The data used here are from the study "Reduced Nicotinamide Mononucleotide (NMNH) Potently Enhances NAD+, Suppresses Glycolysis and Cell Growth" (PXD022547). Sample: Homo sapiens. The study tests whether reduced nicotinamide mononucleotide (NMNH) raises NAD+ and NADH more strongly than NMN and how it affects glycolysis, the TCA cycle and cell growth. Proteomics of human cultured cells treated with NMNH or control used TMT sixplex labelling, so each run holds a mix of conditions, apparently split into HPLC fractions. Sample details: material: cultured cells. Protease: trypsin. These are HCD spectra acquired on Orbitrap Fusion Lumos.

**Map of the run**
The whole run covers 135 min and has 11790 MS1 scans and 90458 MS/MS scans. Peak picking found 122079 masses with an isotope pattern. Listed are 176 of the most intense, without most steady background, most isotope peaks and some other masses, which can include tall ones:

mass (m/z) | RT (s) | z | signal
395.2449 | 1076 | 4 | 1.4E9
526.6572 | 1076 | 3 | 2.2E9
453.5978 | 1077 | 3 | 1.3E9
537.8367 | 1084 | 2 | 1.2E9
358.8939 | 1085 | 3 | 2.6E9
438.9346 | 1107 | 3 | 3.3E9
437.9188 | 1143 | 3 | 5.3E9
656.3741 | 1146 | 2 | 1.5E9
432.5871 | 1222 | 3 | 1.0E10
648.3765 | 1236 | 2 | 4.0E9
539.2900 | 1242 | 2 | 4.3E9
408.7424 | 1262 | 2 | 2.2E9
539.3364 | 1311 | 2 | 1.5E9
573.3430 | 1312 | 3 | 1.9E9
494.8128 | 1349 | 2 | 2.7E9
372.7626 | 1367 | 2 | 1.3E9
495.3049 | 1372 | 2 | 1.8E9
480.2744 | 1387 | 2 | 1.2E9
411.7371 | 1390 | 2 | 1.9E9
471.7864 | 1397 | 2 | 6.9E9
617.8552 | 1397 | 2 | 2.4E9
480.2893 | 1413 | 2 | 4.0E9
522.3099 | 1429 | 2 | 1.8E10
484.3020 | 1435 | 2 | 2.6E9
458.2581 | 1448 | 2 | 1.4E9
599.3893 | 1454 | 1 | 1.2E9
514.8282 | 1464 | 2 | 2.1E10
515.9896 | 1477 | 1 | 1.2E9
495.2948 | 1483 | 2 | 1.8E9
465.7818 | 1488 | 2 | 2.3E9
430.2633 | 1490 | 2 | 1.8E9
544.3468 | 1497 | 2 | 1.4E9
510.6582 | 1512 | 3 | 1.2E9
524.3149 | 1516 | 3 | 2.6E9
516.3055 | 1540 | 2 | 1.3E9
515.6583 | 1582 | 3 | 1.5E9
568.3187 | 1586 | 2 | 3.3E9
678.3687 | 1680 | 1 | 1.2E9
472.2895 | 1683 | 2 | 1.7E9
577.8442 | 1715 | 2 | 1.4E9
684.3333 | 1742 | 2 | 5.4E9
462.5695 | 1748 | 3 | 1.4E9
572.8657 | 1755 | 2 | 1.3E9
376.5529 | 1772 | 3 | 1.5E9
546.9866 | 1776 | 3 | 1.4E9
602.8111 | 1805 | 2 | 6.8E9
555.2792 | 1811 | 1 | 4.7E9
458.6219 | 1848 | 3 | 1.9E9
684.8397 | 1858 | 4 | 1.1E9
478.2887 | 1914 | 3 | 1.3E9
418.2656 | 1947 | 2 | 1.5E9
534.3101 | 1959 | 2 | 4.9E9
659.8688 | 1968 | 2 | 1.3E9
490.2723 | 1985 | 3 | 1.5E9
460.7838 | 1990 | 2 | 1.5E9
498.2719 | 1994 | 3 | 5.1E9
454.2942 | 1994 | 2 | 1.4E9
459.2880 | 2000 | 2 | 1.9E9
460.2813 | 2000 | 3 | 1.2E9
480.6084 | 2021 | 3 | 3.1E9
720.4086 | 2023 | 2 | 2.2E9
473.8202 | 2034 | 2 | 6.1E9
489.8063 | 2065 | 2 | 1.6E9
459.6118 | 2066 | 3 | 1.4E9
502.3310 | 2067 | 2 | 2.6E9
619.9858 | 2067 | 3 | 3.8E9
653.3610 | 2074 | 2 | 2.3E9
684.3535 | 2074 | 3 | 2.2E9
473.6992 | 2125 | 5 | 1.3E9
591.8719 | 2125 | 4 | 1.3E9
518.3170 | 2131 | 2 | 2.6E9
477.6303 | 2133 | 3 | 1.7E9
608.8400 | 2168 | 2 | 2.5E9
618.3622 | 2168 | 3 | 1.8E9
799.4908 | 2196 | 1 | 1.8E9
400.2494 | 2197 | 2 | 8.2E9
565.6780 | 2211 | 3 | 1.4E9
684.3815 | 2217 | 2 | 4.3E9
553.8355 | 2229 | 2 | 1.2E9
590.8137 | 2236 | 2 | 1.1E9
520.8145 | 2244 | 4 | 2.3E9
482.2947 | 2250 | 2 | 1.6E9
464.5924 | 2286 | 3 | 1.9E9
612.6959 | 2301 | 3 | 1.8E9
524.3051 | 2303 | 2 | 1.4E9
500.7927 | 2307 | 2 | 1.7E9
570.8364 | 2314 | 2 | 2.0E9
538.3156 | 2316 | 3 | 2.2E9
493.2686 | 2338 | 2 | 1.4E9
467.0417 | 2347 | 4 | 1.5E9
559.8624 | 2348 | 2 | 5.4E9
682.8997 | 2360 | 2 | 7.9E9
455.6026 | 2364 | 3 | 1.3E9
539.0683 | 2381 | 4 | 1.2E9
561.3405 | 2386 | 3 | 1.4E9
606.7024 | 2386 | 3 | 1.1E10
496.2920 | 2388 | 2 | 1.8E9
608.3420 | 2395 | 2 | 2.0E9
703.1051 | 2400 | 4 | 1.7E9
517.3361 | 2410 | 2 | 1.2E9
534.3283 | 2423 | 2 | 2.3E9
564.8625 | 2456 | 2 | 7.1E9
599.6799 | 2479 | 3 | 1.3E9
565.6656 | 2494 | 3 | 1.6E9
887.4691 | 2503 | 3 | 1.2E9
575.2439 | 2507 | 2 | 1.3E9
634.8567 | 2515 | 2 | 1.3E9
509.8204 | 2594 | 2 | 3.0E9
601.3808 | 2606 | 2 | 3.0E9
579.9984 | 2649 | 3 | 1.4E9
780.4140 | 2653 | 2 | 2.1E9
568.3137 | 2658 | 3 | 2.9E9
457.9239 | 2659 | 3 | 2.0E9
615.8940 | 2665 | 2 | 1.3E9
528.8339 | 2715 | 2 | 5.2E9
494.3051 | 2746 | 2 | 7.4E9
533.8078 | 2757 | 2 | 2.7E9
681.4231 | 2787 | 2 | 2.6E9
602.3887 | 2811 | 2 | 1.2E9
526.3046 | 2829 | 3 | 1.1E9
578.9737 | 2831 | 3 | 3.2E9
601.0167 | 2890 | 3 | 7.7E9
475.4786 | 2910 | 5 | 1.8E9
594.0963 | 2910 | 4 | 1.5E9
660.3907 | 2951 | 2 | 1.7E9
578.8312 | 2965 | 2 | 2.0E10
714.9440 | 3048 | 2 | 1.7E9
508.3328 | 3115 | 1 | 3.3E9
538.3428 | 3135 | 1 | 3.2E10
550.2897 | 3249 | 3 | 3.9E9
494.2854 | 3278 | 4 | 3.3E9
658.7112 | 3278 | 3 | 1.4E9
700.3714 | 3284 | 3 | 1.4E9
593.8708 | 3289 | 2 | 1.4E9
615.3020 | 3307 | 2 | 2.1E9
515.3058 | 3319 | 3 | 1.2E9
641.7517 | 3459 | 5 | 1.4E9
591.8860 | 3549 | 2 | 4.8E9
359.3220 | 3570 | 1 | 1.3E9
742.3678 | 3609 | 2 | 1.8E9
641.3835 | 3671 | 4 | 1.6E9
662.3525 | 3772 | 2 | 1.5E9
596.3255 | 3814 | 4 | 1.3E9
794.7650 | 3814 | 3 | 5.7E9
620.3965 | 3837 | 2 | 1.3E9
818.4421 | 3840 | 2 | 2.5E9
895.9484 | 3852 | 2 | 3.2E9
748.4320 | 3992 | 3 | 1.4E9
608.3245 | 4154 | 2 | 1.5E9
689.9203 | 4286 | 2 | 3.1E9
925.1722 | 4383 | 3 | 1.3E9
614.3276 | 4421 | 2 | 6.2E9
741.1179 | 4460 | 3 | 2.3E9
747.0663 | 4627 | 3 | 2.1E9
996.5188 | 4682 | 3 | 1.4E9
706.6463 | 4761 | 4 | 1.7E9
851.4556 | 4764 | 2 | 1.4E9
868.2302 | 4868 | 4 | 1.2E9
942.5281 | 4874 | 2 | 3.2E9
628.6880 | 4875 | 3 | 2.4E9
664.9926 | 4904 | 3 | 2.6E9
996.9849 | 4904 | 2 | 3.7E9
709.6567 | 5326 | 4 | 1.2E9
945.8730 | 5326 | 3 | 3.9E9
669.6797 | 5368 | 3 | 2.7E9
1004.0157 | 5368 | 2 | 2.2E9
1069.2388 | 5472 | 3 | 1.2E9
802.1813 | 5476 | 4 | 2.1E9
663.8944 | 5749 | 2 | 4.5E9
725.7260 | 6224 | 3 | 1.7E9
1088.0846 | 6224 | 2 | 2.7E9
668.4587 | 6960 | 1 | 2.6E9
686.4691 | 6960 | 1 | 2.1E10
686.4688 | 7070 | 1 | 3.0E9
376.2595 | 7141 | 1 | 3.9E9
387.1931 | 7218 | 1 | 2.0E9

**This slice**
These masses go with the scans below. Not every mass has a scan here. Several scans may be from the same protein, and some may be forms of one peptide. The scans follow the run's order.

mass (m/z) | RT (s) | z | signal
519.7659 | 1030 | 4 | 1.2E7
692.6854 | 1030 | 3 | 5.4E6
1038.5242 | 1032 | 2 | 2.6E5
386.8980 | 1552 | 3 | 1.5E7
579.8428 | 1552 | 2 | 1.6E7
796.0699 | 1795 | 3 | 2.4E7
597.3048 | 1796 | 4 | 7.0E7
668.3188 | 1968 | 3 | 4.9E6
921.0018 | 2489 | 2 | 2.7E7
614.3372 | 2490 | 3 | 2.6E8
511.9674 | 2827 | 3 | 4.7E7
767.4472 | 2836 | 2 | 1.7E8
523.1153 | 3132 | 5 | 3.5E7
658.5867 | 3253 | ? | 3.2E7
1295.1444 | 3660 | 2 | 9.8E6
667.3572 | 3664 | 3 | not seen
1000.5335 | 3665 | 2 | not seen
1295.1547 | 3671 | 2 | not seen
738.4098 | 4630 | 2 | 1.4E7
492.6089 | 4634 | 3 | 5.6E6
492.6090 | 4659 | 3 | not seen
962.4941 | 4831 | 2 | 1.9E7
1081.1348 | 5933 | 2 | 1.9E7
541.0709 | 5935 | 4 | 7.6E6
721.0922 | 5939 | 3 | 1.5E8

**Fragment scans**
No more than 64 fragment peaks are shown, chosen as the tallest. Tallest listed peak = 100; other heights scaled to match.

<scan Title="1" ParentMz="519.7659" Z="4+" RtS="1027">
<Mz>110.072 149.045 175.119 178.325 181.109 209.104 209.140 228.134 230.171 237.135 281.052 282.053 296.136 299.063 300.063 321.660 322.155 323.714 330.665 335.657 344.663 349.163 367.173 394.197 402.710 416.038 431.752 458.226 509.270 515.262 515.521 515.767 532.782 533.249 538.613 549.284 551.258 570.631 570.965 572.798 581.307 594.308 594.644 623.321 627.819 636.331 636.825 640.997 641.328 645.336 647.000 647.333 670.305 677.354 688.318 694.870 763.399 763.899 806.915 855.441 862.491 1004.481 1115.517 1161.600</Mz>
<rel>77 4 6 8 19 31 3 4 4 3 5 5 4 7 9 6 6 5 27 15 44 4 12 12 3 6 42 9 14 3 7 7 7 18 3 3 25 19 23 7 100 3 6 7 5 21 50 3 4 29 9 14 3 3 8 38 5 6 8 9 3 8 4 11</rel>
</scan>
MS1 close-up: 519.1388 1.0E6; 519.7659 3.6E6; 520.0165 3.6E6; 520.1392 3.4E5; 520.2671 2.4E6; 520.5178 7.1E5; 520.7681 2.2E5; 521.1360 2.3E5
Match: HASAPSHVQPSDSEK(+229.16)NR
Probability: 99%
Lower-ranked matches: none found
Ion assignments: imm. H = 110.072, y1 = 175.119, a2 = 181.109, b2 = 209.104, HV-CO internal = 209.140, VQ internal = 228.134, tag ion = 230.171, HV internal = 237.135, b3 = 296.136, y3²⁺ = 323.714, b7-H2O²⁺ = 335.657, b7²⁺ = 344.663, b4-H2O = 349.163, b4 = 367.173, b8²⁺ = 394.197, y5²⁺ = 431.752, b9²⁺ = 458.226, y11³⁺ = 509.270, prec-H2O⁴⁺ = 515.262, y7²⁺ = 532.782, b6-H2O = 533.249, b6 = 551.258, y13³⁺ = 570.631, y13³⁺ iso1 = 570.965, y8-NH3²⁺ = 572.798, y8²⁺ = 581.307, y14³⁺ = 594.308, y14³⁺ iso1 = 594.644, y15³⁺ = 623.321, y9-H2O²⁺ = 636.331, y9-NH3²⁺ = 636.825, y9²⁺ = 645.336, y16³⁺ = 647.000, y16³⁺ iso1 = 647.333, b7-H2O = 670.305, b7 = 688.318, y10²⁺ = 694.870, y11²⁺ = 763.399, y11²⁺ iso1 = 763.899, y12²⁺ = 806.915, y13²⁺ = 855.441, y5 = 862.491, y8 = 1161.600

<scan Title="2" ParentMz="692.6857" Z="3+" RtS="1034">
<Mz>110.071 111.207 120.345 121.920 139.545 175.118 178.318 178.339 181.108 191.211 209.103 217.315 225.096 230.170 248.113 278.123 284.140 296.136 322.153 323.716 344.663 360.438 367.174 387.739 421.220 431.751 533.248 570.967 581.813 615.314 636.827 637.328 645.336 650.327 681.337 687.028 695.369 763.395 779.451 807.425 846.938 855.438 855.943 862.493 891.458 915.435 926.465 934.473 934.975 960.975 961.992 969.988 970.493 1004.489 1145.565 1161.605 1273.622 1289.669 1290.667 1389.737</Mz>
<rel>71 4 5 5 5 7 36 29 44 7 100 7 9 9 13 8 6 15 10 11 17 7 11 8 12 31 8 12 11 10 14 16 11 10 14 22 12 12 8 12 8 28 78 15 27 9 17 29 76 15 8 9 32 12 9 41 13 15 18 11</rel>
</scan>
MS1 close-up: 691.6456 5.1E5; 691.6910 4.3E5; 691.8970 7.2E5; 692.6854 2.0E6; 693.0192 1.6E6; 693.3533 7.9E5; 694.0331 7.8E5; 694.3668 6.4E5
The same neutral mass as scan 1, at another charge and at about the same time. Shared peaks include that scan's y1, y3²⁺, y5, y5²⁺, y8, y9²⁺, y11²⁺ and y13²⁺.
Match: HASAPSHVQPSDSEK(+229.16)NR
Probability: 99%
Lower-ranked matches: none found
Ion assignments: imm. H = 110.071, y1 = 175.118, a2 = 181.108, b2 = 209.103, SH internal = 225.096, tag ion = 230.170, b3-H2O = 278.123, b3 = 296.136, PSH internal = 322.153, y3²⁺ = 323.716, b7²⁺ = 344.663, b4 = 367.174, PSHV internal = 421.220, y5²⁺ = 431.751, b6-H2O = 533.248, y9-NH3²⁺ = 636.827, y9-NH3²⁺ iso1 = 637.328, y9²⁺ = 645.336, y11²⁺ = 763.395, y13-NH3²⁺ = 846.938, y13²⁺ = 855.438, y5 = 862.493, b9 = 915.435, y15²⁺ = 934.473, y16-H2O²⁺ = 960.975, y16²⁺ = 969.988, y8 = 1161.605, y9 = 1289.669, y9 iso1 = 1290.667

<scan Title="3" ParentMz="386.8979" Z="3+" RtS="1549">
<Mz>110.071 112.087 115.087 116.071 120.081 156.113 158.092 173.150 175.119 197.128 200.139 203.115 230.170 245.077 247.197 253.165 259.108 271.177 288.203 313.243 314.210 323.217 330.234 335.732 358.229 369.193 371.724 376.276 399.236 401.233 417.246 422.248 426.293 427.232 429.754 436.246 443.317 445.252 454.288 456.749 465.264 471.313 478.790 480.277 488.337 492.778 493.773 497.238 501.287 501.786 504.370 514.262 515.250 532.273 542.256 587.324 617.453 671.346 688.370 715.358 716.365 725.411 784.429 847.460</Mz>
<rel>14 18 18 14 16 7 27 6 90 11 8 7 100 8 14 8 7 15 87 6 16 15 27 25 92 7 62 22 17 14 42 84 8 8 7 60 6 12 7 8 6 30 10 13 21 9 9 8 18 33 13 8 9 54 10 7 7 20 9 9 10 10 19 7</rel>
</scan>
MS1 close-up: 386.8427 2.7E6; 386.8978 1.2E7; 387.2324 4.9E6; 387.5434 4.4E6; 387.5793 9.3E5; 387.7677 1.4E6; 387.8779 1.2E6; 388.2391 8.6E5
Match: (+229.16)-QLRDELR
Probability: 99%
Lower-ranked matches: none found
Ion assignments: imm. R-NH3 = 112.087, y1-NH3 = 158.092, y1 = 175.119, tag ion = 230.170, DE internal = 245.077, y2-NH3 = 271.177, y2 = 288.203, b3²⁺ = 314.210, a1 = 330.234, b1 = 358.229, b4²⁺ = 371.724, y3-H2O = 399.236, y6²⁺ = 401.233, y3 = 417.246, b5²⁺ = 436.246, a2 = 443.317, b2-NH3 = 454.288, b2 = 471.313, y4-H2O = 514.262, y4-NH3 = 515.250, y4 = 532.273, y5-NH3 = 671.346, y5 = 688.370, b4-NH3 = 725.411, y6-NH3 = 784.429

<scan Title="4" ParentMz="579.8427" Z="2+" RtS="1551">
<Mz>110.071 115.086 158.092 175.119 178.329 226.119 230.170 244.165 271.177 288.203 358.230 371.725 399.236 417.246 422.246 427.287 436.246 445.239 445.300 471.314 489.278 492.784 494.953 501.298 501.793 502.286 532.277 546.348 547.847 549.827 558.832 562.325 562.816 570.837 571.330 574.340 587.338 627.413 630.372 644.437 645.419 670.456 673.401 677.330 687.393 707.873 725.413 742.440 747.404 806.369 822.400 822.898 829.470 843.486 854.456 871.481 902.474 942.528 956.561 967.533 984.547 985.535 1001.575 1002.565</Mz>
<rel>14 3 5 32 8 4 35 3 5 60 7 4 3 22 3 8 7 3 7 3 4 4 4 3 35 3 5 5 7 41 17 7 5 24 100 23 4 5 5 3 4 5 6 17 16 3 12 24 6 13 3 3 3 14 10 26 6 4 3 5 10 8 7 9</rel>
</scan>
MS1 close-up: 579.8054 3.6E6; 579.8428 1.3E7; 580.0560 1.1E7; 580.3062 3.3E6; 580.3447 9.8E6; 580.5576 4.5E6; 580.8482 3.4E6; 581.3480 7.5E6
Same neutral mass as scan 3, at another charge and at about the same time. Recurring here: scan 3's b1, b2, b4²⁺, b5²⁺, y1, y2, y3 and y4.
Match: (+229.16)-QLRDELR
Probability: 99%
Lower-ranked matches: none found
Ion assignments: y1-NH3 = 158.092, y1 = 175.119, tag ion = 230.170, y2-NH3 = 271.177, y2 = 288.203, b1 = 358.230, b4²⁺ = 371.725, y3-H2O = 399.236, y3 = 417.246, b5²⁺ = 436.246, b2 = 471.314, b6²⁺ = 492.784, y4 = 532.277, prec-H2O²⁺ = 570.837, prec-NH3²⁺ = 571.330, b3 = 627.413, b4-NH3 = 725.413, b4 = 742.440, a5 = 843.486, b5-NH3 = 854.456, b5 = 871.481, b6-NH3 = 967.533

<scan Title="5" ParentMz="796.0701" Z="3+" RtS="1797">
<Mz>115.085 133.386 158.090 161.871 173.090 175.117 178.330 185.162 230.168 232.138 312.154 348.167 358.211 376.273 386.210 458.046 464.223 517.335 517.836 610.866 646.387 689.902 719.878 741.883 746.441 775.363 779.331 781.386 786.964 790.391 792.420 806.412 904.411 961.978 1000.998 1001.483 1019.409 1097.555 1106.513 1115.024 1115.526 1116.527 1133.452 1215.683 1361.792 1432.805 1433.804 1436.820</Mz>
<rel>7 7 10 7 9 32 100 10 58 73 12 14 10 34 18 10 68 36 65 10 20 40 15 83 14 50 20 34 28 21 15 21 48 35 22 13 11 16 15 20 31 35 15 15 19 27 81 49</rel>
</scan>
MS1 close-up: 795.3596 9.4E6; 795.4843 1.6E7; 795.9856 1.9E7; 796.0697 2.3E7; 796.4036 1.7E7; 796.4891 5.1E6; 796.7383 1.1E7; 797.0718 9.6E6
Match: TAGRPGK(+229.16)ENINDEPVDMSAR
Probability: 90%
Lower-ranked matches: none found
Ion assignments: y1-NH3 = 158.090, b2 = 173.090, y1 = 175.117, tag ion = 230.168, PVD internal = 312.154, b4 = 386.210, y4 = 464.223, b12²⁺ = 741.883, y7 = 775.363, prec-NH3³⁺ = 790.391, b13²⁺ = 806.412, y8 = 904.411, b16²⁺ = 961.978, y16²⁺ = 1000.998

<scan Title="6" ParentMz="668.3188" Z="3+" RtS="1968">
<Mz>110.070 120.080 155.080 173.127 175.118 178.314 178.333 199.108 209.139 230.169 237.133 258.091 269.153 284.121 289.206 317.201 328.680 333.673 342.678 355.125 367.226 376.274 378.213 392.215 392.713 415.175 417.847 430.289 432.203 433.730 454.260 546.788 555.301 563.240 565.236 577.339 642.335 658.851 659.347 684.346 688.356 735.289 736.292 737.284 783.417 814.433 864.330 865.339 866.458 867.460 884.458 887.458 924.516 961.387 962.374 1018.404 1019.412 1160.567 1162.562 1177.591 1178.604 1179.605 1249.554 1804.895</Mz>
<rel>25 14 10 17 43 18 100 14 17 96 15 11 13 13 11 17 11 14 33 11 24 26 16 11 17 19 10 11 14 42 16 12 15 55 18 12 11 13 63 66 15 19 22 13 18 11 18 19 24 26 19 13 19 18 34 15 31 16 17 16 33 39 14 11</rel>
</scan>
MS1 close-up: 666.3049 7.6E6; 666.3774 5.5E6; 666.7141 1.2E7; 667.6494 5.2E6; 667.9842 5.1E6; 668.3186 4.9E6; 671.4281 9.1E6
Match: (+229.16)-HSTEVTVGPEGDMPC(+57.02)R at M+2
Probability: 99%
Lower-ranked matches: none found
Ion assignments: imm. H = 110.070, y1 = 175.118, tag ion = 230.169, b3-H2O²⁺ = 269.153, GPE internal = 284.121, b4-H2O²⁺ = 333.673, b4²⁺ = 342.678, b1 = 367.226, b5²⁺ = 392.215, b5²⁺ iso1 = 392.713, y3-NH3 = 415.175, y3 = 432.203, b6-H2O²⁺ = 433.730, b2 = 454.260, b3 = 555.301, y4 = 563.240, b4 = 684.346, y6 = 735.289, y6 iso1 = 736.292, b5 = 783.417, y7 = 864.330, y7 iso1 = 865.339, b6-H2O = 866.458, b6-H2O iso1 = 867.460, b6 = 884.458, y8 = 961.387, y9 = 1018.404, y9 iso1 = 1019.412

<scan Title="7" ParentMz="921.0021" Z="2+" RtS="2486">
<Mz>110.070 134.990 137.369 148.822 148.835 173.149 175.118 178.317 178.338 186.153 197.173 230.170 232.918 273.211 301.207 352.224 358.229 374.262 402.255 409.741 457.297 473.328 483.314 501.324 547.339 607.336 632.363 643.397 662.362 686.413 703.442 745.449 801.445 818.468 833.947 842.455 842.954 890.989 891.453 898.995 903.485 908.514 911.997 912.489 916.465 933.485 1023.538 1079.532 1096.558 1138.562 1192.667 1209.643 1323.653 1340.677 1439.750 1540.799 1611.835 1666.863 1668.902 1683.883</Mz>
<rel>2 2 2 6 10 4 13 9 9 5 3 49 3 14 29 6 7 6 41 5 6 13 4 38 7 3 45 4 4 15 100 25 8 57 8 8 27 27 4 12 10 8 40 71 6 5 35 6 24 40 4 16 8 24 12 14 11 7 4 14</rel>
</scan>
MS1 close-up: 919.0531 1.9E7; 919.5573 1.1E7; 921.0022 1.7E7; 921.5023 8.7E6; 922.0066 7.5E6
Match: (+229.16)-ATVMLYDDGNK(+229.16)R
Probability: 99%
Lower-ranked matches: none found
Ion assignments: y1 = 175.118, tag ion = 230.170, a1 = 273.211, b1 = 301.207, a2 = 374.262, b2 = 402.255, a3 = 473.328, b3-H2O = 483.314, b3 = 501.324, b4 = 632.363, y4-NH3 = 686.413, y4 = 703.442, b5 = 745.449, y5-NH3 = 801.445, y5 = 818.468, b11²⁺ = 833.947, b6 = 908.514, prec-H2O²⁺ = 911.997, prec-NH3²⁺ = 912.489, y6-NH3 = 916.465, b7 = 1023.538, y7-NH3 = 1079.532, y7 = 1096.558, b8 = 1138.562, y8 = 1209.643, y9-NH3 = 1323.653, y9 = 1340.677, y10 = 1439.750, y11 = 1540.799

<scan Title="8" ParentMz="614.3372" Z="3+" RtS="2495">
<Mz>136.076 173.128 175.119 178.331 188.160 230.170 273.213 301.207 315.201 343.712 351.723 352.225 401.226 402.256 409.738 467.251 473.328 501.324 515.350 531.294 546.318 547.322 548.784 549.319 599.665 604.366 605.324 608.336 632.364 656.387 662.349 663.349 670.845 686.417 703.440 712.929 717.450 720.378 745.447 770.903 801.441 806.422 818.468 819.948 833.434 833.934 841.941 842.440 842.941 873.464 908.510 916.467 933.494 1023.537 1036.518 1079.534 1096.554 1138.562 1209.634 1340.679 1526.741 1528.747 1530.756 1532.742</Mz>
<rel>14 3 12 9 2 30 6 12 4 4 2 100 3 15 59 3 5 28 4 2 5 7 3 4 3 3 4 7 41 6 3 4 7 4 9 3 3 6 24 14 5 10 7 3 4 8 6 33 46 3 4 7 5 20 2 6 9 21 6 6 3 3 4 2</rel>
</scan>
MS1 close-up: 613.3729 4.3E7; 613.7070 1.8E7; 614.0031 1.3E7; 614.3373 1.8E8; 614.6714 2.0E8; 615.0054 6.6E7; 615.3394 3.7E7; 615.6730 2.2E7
Same neutral mass as scan 7, at another charge and at about the same time. The peaks in common include that scan's b7, b8, y1, y4, y5, y7, y8 and y9.
Match: (+229.16)-ATVMLYDDGNK(+229.16)R
Probability: 99%
Lower-ranked matches: none found
Ion assignments: imm. Y = 136.076, y1 = 175.119, tag ion = 230.170, a1 = 273.213, b1 = 301.207, y3-NH3²⁺ = 315.201, y4-NH3²⁺ = 343.712, y4²⁺ = 352.225, y5-NH3²⁺ = 401.226, b2 = 402.256, y5²⁺ = 409.738, y6²⁺ = 467.251, a3 = 473.328, b3 = 501.324, y2-NH3 = 515.350, y7²⁺ = 548.784, a4 = 604.366, y8²⁺ = 605.324, prec-H2O³⁺ = 608.336, b4 = 632.364, y9²⁺ = 670.845, y4-NH3 = 686.417, y4 = 703.440, a5 = 717.450, y10²⁺ = 720.378, b5 = 745.447, y11²⁺ = 770.903, y5-NH3 = 801.441, y5 = 818.468, b6 = 908.510, y6-NH3 = 916.467, y6 = 933.494, b7 = 1023.537, y7-NH3 = 1079.534, y7 = 1096.554, b8 = 1138.562, y8 = 1209.634, y9 = 1340.679

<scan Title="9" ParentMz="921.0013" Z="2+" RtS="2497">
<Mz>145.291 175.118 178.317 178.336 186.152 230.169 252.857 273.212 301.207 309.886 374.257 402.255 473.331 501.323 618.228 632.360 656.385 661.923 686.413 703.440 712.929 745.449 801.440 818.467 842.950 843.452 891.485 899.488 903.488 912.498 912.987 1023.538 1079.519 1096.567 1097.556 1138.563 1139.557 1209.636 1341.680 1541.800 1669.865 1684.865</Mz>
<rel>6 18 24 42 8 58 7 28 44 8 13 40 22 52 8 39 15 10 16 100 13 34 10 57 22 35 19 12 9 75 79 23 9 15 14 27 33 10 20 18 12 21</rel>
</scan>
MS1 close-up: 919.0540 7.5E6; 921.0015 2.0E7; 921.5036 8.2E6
The same precursor as scan 7 and at about the same time. Recurring here: scan 7's b5, b7, b8, y1, y4, y5, y7 and y8.
Match: (+229.16)-ATVMLYDDGNK(+229.16)R
Probability: 99%
Lower-ranked matches: none found
Ion assignments: y1 = 175.118, tag ion = 230.169, a1 = 273.212, b1 = 301.207, a2 = 374.257, b2 = 402.255, a3 = 473.331, b3 = 501.323, b4 = 632.360, y4-NH3 = 686.413, y4 = 703.440, b5 = 745.449, y5-NH3 = 801.440, y5 = 818.467, b7 = 1023.538, y7 = 1096.567, b8 = 1138.563, b8 iso1 = 1139.557, y8 = 1209.636

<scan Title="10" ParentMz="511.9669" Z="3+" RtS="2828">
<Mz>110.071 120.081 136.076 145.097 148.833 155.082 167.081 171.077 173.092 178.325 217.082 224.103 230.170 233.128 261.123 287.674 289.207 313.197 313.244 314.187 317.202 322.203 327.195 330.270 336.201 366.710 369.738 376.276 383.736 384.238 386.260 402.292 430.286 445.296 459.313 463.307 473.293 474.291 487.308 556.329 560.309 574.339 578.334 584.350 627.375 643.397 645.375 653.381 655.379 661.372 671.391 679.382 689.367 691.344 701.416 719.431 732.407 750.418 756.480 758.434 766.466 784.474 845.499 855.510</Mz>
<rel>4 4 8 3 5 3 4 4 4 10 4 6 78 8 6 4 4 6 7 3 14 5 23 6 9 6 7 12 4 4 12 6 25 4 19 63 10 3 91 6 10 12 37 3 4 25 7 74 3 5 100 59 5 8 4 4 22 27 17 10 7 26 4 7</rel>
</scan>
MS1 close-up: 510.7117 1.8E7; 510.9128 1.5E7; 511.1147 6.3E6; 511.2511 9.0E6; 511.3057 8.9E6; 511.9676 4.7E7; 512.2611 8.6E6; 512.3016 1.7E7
Match: (+229.16)-SLGPSLATDK(+229.16)S
Probability: 98%
Lower-ranked matches: none found
Ion assignments: AT-CO internal = 145.097, GP internal = 155.082, AT internal = 173.092, TD internal = 217.082, tag ion = 230.170, a1 = 289.207, b1 = 317.202, y5-H2O²⁺ = 366.710, a2 = 402.292, b2 = 430.286, y2-H2O = 445.296, a3 = 459.313, y2 = 463.307, DK(+229.16) internal = 473.293, b3 = 487.308, TDK(+229.16)-H2O internal = 556.329, TDK(+229.16) internal = 574.339, y3 = 578.334, a5 = 643.397, ATDK(+229.16) internal = 645.375, b5-H2O = 653.381, y4-H2O = 661.372, b5 = 671.391, y4 = 679.382, y5-H2O = 732.407, y5 = 750.418, a6 = 756.480, b6-H2O = 766.466, b6 = 784.474, y6-H2O = 845.499, b7 = 855.510

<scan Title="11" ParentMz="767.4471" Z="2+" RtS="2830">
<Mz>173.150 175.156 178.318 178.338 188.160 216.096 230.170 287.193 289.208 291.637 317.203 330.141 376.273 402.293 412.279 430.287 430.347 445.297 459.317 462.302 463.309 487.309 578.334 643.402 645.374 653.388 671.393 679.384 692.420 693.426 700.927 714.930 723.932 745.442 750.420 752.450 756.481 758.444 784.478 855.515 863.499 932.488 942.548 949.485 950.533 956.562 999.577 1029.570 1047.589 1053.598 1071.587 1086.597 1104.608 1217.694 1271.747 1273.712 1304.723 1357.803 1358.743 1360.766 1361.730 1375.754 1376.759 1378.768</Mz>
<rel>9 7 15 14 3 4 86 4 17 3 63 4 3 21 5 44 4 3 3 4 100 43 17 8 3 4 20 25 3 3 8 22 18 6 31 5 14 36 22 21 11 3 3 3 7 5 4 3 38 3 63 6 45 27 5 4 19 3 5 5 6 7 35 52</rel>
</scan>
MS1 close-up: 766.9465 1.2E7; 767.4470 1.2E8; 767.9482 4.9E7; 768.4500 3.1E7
Same neutral mass as scan 10, at another charge and at about the same time. Shared peaks include scan 10's b3, b5, b6, b7, y2, y3, y4 and y5.
Match: (+229.16)-SLGPSLATDK(+229.16)S
Probability: 99%
Lower-ranked matches: none found
Ion assignments: tag ion = 230.170, a1 = 289.208, b1 = 317.203, a2 = 402.293, b2-H2O = 412.279, b2 = 430.287, y2-H2O = 445.297, a3 = 459.317, y2 = 463.309, b3 = 487.309, y3 = 578.334, a5 = 643.402, ATDK(+229.16) internal = 645.374, b5-H2O = 653.388, b5 = 671.393, y4 = 679.384, b10²⁺ = 714.930, y5 = 750.420, a6 = 756.481, prec-H2O²⁺ = 758.444, b6 = 784.478, b7 = 855.515, y6 = 863.499, y7 = 950.533, b8 = 956.562, y8-H2O = 1029.570, y8 = 1047.589, b9 = 1071.587, y9-H2O = 1086.597, y9 = 1104.608, y10 = 1217.694

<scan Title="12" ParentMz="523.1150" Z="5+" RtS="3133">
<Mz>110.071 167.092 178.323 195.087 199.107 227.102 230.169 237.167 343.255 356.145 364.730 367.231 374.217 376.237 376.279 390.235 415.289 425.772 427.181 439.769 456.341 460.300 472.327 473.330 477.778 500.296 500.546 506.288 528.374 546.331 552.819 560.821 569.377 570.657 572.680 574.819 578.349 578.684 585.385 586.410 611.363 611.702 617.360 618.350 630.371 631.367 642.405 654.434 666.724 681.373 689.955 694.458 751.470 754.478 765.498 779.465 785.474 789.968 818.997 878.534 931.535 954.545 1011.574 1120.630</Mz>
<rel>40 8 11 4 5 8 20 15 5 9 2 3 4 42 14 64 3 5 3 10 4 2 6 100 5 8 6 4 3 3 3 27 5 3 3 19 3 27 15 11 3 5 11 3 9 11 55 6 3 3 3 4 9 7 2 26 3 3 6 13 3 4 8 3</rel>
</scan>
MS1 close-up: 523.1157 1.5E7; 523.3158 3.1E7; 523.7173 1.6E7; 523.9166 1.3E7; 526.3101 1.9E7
Match: (+229.16)-LLEGHVPEEAGLK(+229.16)GHLPK(+229.16)
Probability: 99%
Lower-ranked matches: none found
Ion assignments: imm. H = 110.071, GH-CO internal = 167.092, GH internal = 195.087, PE-CO internal = 199.107, PE internal = 227.102, tag ion = 230.169, y2²⁺ = 237.167, b1 = 343.255, PEE internal = 356.145, y1 = 376.279, b5²⁺ = 390.235, K(+229.16)G internal = 415.289, PEEA internal = 427.181, b6²⁺ = 439.769, b2 = 456.341, y9³⁺ = 460.300, y2 = 473.330, GLK(+229.16) internal = 528.374, y11³⁺ = 546.331, b8²⁺ = 552.819, y6²⁺ = 569.377, y12³⁺ = 578.684, b3 = 585.385, y3 = 586.410, b13³⁺ = 611.363, y13³⁺ = 611.702, b14³⁺ = 630.371, b4 = 642.405, y8²⁺ = 654.434, b11²⁺ = 681.373, y9²⁺ = 689.955, a5 = 751.470, y10²⁺ = 754.478, b5 = 779.465, y11²⁺ = 818.997, b6 = 878.534

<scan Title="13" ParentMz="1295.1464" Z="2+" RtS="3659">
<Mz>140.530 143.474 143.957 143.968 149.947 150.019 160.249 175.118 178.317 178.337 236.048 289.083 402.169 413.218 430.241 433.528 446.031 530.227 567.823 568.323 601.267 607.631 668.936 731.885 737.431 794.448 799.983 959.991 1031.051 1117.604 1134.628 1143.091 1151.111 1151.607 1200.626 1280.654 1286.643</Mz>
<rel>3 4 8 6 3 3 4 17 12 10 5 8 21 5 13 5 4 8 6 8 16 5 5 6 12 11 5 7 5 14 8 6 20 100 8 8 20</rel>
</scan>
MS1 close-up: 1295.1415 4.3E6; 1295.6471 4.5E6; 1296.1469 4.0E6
Match: (+42.01)-MDLQAAGAQAQGAAEPSRGPPLPSAR
Probability: 90%
Lower-ranked matches: none found
Ion assignments: y1 = 175.118, b2 = 289.083, b3 = 402.169, y4-NH3 = 413.218, y4 = 430.241, b4 = 530.227, b5 = 601.267, y15²⁺ = 731.885, y7 = 737.431, y8 = 794.448, y11-NH3 = 1117.604, y11 = 1134.628, y24²⁺ = 1151.111, prec-NH3²⁺ = 1286.643

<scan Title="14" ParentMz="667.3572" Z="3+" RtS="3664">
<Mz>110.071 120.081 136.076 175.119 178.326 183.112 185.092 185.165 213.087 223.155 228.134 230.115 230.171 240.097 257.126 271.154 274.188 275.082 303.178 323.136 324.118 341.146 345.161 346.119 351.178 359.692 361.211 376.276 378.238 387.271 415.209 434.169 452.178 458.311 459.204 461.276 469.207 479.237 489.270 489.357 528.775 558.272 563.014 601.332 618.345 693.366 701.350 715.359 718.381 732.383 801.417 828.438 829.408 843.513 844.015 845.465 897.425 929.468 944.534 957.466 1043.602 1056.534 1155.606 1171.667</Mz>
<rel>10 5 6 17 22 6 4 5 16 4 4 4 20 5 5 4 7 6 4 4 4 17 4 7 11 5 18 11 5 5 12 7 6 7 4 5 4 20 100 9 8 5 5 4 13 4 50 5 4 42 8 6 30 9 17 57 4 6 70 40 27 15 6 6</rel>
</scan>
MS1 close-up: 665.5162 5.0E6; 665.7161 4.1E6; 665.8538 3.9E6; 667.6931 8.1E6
Match: (+229.16)-MQPDQQVVINC(+57.02)AIVR
Probability: 99%
Lower-ranked matches: none found
Ion assignments: y1 = 175.119, PD-CO internal = 185.092, PD internal = 213.087, QV internal = 228.134, tag ion = 230.171, QQ internal = 257.126, y2 = 274.188, NC(+57.02) internal = 275.082, QPD internal = 341.146, C(+57.02)AI internal = 345.161, NC(+57.02)A internal = 346.119, b1 = 361.211, y3 = 387.271, y4 = 458.311, INC(+57.02)A internal = 459.204, a2 = 461.276, QPDQ internal = 469.207, b2 = 489.270, y5 = 618.345, b4 = 701.350, y6-NH3 = 715.359, y6 = 732.383, a5 = 801.417, y7-NH3 = 828.438, b5 = 829.408, y7 = 845.465, a6 = 929.468, y8 = 944.534, b6 = 957.466, y9 = 1043.602, b7 = 1056.534, b8 = 1155.606, y10 = 1171.667

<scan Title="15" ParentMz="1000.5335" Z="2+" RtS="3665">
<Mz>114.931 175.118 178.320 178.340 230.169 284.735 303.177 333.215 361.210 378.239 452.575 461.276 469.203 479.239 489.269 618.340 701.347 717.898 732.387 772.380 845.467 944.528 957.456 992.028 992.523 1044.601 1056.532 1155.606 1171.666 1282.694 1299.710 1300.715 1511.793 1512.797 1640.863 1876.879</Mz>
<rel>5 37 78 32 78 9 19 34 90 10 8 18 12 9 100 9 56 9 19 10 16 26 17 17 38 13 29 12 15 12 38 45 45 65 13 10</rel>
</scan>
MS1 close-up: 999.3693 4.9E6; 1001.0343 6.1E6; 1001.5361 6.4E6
The same neutral mass as scan 14, in a different charge state and at about the same time. The peaks in common include scan 14's b7, b8, y1, y5, y6, y7, y8 and y10.
Match: (+229.16)-MQPDQQVVINC(+57.02)AIVR
Probability: 99%
Lower-ranked matches: none found
Ion assignments: y1 = 175.118, tag ion = 230.169, a1 = 333.215, b1 = 361.210, a2 = 461.276, QPDQ internal = 469.203, b2 = 489.269, y5 = 618.340, b4 = 701.347, y6 = 732.387, y7 = 845.467, y8 = 944.528, b6 = 957.456, prec-NH3²⁺ = 992.028, prec-NH3²⁺ iso1 = 992.523, b7 = 1056.532, b8 = 1155.606, y10 = 1171.666, y11-NH3 = 1282.694, y11 = 1299.710, y11 iso1 = 1300.715, y13 = 1511.793, y13 iso1 = 1512.797

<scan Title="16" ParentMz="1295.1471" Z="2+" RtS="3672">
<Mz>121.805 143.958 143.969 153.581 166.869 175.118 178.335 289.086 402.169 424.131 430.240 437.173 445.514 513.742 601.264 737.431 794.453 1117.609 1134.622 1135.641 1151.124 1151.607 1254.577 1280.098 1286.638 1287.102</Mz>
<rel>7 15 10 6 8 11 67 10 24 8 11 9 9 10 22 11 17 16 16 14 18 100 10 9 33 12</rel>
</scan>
Same precursor as scan 13 and at about the same time. The peaks in common include that scan's b3, b5, y1, y4, y7, y8, y11 and y24²⁺.
Match: (+42.01)-MDLQAAGAQAQGAAEPSRGPPLPSAR
Probability: 90%
Lower-ranked matches: none found
Ion assignments: y1 = 175.118, b2 = 289.086, b3 = 402.169, y4 = 430.240, b5 = 601.264, y7 = 737.431, y8 = 794.453, y11-NH3 = 1117.609, y11 = 1134.622, y24²⁺ = 1151.124, prec-NH3²⁺ = 1286.638

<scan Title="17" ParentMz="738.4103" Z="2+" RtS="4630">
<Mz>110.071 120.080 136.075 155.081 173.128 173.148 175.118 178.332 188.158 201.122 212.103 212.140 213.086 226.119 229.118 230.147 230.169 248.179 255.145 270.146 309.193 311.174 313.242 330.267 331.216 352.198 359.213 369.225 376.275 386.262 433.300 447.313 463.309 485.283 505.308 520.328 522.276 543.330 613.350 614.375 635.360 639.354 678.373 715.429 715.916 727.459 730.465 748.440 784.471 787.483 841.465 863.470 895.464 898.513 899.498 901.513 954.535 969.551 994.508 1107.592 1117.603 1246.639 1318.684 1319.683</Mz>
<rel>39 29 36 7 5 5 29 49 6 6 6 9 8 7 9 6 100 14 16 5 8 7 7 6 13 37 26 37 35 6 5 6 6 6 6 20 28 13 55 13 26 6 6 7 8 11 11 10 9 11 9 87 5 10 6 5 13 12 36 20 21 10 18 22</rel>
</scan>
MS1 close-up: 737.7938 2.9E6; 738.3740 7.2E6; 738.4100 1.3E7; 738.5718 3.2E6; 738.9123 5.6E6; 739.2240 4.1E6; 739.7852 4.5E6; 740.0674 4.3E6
Match: (+229.16)-EYLLDMIPPR
Probability: 99%
Lower-ranked matches: none found
Ion assignments: imm. Y = 136.075, y1 = 175.118, LD-CO internal = 201.122, LD internal = 229.118, tag ion = 230.169, y2-NH3 = 255.145, a1 = 331.216, y3-NH3 = 352.198, b1 = 359.213, y3 = 369.225, b2 = 522.276, y5 = 613.350, b3 = 635.360, b4 = 748.440, y7 = 841.465, b5 = 863.470, y8 = 954.535, b6 = 994.508, b7 = 1107.592, y9 = 1117.603

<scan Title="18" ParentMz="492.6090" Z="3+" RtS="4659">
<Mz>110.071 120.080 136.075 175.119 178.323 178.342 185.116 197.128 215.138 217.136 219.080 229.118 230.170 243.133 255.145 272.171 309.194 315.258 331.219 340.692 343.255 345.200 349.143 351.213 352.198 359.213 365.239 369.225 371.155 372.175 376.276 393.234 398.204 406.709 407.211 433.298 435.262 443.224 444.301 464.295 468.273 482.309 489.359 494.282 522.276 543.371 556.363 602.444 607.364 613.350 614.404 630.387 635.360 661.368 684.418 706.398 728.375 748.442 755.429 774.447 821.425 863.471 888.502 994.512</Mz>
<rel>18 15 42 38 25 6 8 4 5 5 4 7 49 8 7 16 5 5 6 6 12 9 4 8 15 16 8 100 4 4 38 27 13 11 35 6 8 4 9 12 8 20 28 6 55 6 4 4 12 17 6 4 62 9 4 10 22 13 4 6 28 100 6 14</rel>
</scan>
Same neutral mass as scan 17, in a different charge state and at about the same time. Recurring here: scan 17's b2, b3, b4, b5, b6, y1, y3 and y5.
Match: (+229.16)-EYLLDMIPPR
Probability: 99%
Lower-ranked matches: none found
Ion assignments: imm. Y = 136.075, y1 = 175.119, y3²⁺ = 185.116, LD internal = 229.118, tag ion = 230.170, y2-NH3 = 255.145, y2 = 272.171, a1 = 331.219, y3-H2O = 351.213, y3-NH3 = 352.198, b1 = 359.213, y3 = 369.225, y4-H2O = 464.295, y4 = 482.309, a2 = 494.282, b2 = 522.276, a3 = 607.364, y5 = 613.350, b3 = 635.360, y6 = 728.375, b4 = 748.442, b5 = 863.471, b6 = 994.512

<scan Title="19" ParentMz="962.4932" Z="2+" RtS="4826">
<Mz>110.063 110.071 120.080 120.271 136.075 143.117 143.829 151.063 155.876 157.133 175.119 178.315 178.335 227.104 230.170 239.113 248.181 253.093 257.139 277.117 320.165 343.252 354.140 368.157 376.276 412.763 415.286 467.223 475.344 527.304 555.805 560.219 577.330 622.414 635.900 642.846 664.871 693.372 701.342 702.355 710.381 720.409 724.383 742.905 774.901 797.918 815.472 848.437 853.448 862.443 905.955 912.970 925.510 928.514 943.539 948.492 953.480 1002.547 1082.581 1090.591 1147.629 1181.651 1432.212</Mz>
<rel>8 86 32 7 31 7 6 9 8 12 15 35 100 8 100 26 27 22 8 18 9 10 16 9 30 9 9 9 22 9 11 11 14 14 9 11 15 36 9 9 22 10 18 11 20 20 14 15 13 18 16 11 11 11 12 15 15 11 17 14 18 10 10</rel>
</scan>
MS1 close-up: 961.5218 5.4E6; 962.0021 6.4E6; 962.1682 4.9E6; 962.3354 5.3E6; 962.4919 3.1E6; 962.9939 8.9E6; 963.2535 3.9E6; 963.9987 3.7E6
Match: unknown

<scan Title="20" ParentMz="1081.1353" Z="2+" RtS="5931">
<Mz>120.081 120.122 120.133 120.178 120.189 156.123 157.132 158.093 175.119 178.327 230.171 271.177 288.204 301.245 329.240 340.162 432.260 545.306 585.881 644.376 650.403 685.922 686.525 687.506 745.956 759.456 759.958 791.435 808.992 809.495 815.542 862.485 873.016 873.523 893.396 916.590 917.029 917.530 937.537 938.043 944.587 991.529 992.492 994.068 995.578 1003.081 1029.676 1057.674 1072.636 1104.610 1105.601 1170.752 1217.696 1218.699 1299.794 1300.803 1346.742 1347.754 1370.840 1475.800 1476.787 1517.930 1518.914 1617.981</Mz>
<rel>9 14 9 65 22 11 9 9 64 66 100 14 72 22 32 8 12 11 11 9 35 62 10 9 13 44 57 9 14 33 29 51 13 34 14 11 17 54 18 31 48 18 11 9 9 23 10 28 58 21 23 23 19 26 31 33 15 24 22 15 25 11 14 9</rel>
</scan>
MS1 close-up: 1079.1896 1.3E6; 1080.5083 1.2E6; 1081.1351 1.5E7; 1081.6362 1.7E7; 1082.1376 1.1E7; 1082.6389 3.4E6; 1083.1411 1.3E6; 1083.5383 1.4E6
Match: (+229.16)-VK(+229.16)EEIIEAFVQELR
Probability: 99%
Lower-ranked matches: none found
Ion assignments: imm. F = 120.081, y1-NH3 = 158.093, y1 = 175.119, tag ion = 230.171, y2-NH3 = 271.177, y2 = 288.204, a1 = 301.245, b1 = 329.240, y4 = 545.306, y5 = 644.376, b7²⁺ = 650.403, b8²⁺ = 685.922, b9²⁺ = 759.456, b9²⁺ iso1 = 759.958, y6 = 791.435, b10²⁺ = 808.992, b3 = 815.542, y7 = 862.485, b11²⁺ = 873.016, a4 = 916.590, y13²⁺ = 917.029, b12²⁺ = 937.537, b12²⁺ iso1 = 938.043, b4 = 944.587, y8 = 991.529, b13²⁺ = 994.068, a5 = 1029.676, b5 = 1057.674, prec-NH3²⁺ = 1072.636, y9 = 1104.610, b6 = 1170.752, y10 = 1217.696, y10 iso1 = 1218.699, b7 = 1299.794, b7 iso1 = 1300.803, y11 = 1346.742, y11 iso1 = 1347.754, b8 = 1370.840, y12 = 1475.800

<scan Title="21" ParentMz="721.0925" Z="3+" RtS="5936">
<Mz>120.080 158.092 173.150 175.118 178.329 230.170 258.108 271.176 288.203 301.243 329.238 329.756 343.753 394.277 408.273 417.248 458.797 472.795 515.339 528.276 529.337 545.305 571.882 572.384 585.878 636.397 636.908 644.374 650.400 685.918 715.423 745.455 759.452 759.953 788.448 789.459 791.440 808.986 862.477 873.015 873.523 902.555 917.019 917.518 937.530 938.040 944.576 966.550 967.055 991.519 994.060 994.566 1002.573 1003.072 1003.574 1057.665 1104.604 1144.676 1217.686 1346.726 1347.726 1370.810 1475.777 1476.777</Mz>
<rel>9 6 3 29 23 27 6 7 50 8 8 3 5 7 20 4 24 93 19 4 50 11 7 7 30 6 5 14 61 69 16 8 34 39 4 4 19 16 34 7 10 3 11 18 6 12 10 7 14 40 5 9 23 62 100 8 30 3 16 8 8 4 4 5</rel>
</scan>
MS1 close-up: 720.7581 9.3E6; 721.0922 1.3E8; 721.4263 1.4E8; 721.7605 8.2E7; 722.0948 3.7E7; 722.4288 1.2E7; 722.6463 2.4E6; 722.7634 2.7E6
Same neutral mass as scan 20, in a different charge state and at about the same time. The peaks in common include scan 20's y6, y7, y8, y9, y10, y11, y12 and y13²⁺.
Match: (+229.16)-VK(+229.16)EEIIEAFVQELR
Probability: 99%
Lower-ranked matches: none found
Ion assignments: imm. F = 120.080, y1-NH3 = 158.092, y1 = 175.118, tag ion = 230.170, QE internal = 258.108, y2-NH3 = 271.176, y2 = 288.203, a1 = 301.243, b1 = 329.238, b2²⁺ = 343.753, b3²⁺ = 408.273, y3 = 417.248, b4²⁺ = 472.795, y4-NH3 = 528.276, b5²⁺ = 529.337, y4 = 545.305, b6²⁺ = 585.878, y5 = 644.374, b7²⁺ = 650.400, b8²⁺ = 685.918, prec-NH3³⁺ = 715.423, b9²⁺ = 759.452, b9²⁺ iso1 = 759.953, y6 = 791.440, b10²⁺ = 808.986, y7 = 862.477, b11²⁺ = 873.015, b11²⁺ iso1 = 873.523, y13²⁺ = 917.019, y13²⁺ iso1 = 917.518, b12²⁺ = 937.530, b12²⁺ iso1 = 938.040, b4 = 944.576, y8 = 991.519, b5 = 1057.665, y9 = 1104.604, y10 = 1217.686, y11 = 1346.726, y11 iso1 = 1347.726, y12 = 1475.777, y12 iso1 = 1476.777

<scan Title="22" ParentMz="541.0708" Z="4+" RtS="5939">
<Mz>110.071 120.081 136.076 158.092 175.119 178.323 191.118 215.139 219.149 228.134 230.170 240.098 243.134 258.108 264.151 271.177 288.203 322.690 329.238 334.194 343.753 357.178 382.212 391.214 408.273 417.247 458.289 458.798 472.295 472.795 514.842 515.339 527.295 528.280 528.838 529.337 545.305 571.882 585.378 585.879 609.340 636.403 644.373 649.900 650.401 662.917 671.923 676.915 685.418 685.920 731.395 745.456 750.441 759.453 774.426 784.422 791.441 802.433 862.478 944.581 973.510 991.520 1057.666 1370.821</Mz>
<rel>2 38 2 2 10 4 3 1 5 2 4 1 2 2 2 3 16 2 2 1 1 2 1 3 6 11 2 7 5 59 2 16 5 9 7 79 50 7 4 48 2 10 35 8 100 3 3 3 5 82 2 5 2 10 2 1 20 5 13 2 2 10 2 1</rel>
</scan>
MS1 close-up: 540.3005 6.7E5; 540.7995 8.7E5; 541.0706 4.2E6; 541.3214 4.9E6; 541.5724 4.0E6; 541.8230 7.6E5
The same neutral mass as scan 21, at another charge and at about the same time. Recurring here: scan 21's y1, y2, y3, y4, y5, y6, y7 and y8.
Match: (+229.16)-VK(+229.16)EEIIEAFVQELR
Probability: 99%
Lower-ranked matches: none found
Ion assignments: imm. F = 120.081, y1-NH3 = 158.092, y1 = 175.119, EI-CO internal = 215.139, VQ internal = 228.134, tag ion = 230.170, QE-H2O internal = 240.098, EI internal = 243.134, QE internal = 258.108, y4-H2O²⁺ = 264.151, y2-NH3 = 271.177, y2 = 288.203, y5²⁺ = 322.690, b1 = 329.238, b2²⁺ = 343.753, VQE internal = 357.178, b3²⁺ = 408.273, y3 = 417.247, b4²⁺ = 472.795, y4-H2O = 527.295, y4-NH3 = 528.280, b5²⁺ = 529.337, y4 = 545.305, b6²⁺ = 585.879, y5 = 644.373, b7²⁺ = 650.401, b8-H2O²⁺ = 676.915, b8²⁺ = 685.920, b9-H2O²⁺ = 750.441, b9²⁺ = 759.453, y6 = 791.441, y7 = 862.478, b4 = 944.581, y8-H2O = 973.510, y8 = 991.520, b5 = 1057.666, b8 = 1370.821

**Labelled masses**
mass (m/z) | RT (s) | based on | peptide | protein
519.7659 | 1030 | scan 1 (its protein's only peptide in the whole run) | HASAPSHVQPSDSEK(+229.16)NR | TBC1D4 (rests on one peptide)
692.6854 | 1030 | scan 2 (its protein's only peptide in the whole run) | HASAPSHVQPSDSEK(+229.16)NR | TBC1D4 (rests on one peptide)
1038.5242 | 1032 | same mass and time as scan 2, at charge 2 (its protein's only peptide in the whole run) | HASAPSHVQPSDSEK(+229.16)NR | TBC1D4 (rests on one peptide)
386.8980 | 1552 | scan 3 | (+229.16)-QLRDELR | GATAD2B
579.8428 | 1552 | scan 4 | (+229.16)-QLRDELR | GATAD2B
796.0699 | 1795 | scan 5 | TAGRPGK(+229.16)ENINDEPVDMSAR | GATAD2B
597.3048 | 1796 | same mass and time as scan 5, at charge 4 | TAGRPGK(+229.16)ENINDEPVDMSAR | GATAD2B
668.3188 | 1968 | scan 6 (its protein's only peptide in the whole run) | (+229.16)-HSTEVTVGPEGDMPC(+57.02)R at M+2 | PRMT7 (rests on one peptide)
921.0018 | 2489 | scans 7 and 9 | (+229.16)-ATVMLYDDGNK(+229.16)R | VASP
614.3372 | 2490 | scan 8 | (+229.16)-ATVMLYDDGNK(+229.16)R | VASP
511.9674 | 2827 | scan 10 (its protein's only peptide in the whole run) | (+229.16)-SLGPSLATDK(+229.16)S | TMX1 (rests on one peptide)
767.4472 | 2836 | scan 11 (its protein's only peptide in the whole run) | (+229.16)-SLGPSLATDK(+229.16)S | TMX1 (rests on one peptide)
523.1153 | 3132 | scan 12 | (+229.16)-LLEGHVPEEAGLK(+229.16)GHLPK(+229.16) | AHNAK2
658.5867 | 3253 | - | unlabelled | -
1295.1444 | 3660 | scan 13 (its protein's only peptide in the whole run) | (+42.01)-MDLQAAGAQAQGAAEPSRGPPLPSAR | COPRS (rests on one peptide)
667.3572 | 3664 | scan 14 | (+229.16)-MQPDQQVVINC(+57.02)AIVR | VASP
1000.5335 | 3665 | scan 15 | (+229.16)-MQPDQQVVINC(+57.02)AIVR | VASP
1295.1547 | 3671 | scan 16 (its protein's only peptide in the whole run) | (+42.01)-MDLQAAGAQAQGAAEPSRGPPLPSAR | COPRS (rests on one peptide)
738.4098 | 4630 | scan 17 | (+229.16)-EYLLDMIPPR | GATAD2B (or a close relative)
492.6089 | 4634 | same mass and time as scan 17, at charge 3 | (+229.16)-EYLLDMIPPR | GATAD2B (or a close relative)
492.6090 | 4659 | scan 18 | (+229.16)-EYLLDMIPPR | GATAD2B (or a close relative)
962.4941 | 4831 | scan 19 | unlabelled | -
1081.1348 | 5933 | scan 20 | (+229.16)-VK(+229.16)EEIIEAFVQELR | VASP
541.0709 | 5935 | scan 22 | (+229.16)-VK(+229.16)EEIIEAFVQELR | VASP
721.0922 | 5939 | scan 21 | (+229.16)-VK(+229.16)EEIIEAFVQELR | VASP

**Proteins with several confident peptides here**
- Scans 3, 4, 5, 17 and 18: 3 peptides of Transcriptional repressor p66-beta (GATAD2B, Q8WXI9). These scans cover residues 91-110, 168-174 and 574-583 of its 593 residues. 1 of the peptides could also come from a close relative.
- Scans 7, 8, 9, 14, 15, 20, 21 and 22: 3 peptides of Vasodilator-stimulated phosphoprotein (VASP, P50552). These scans cover residues 11-22, 54-68 and 362-375 of its 380 residues.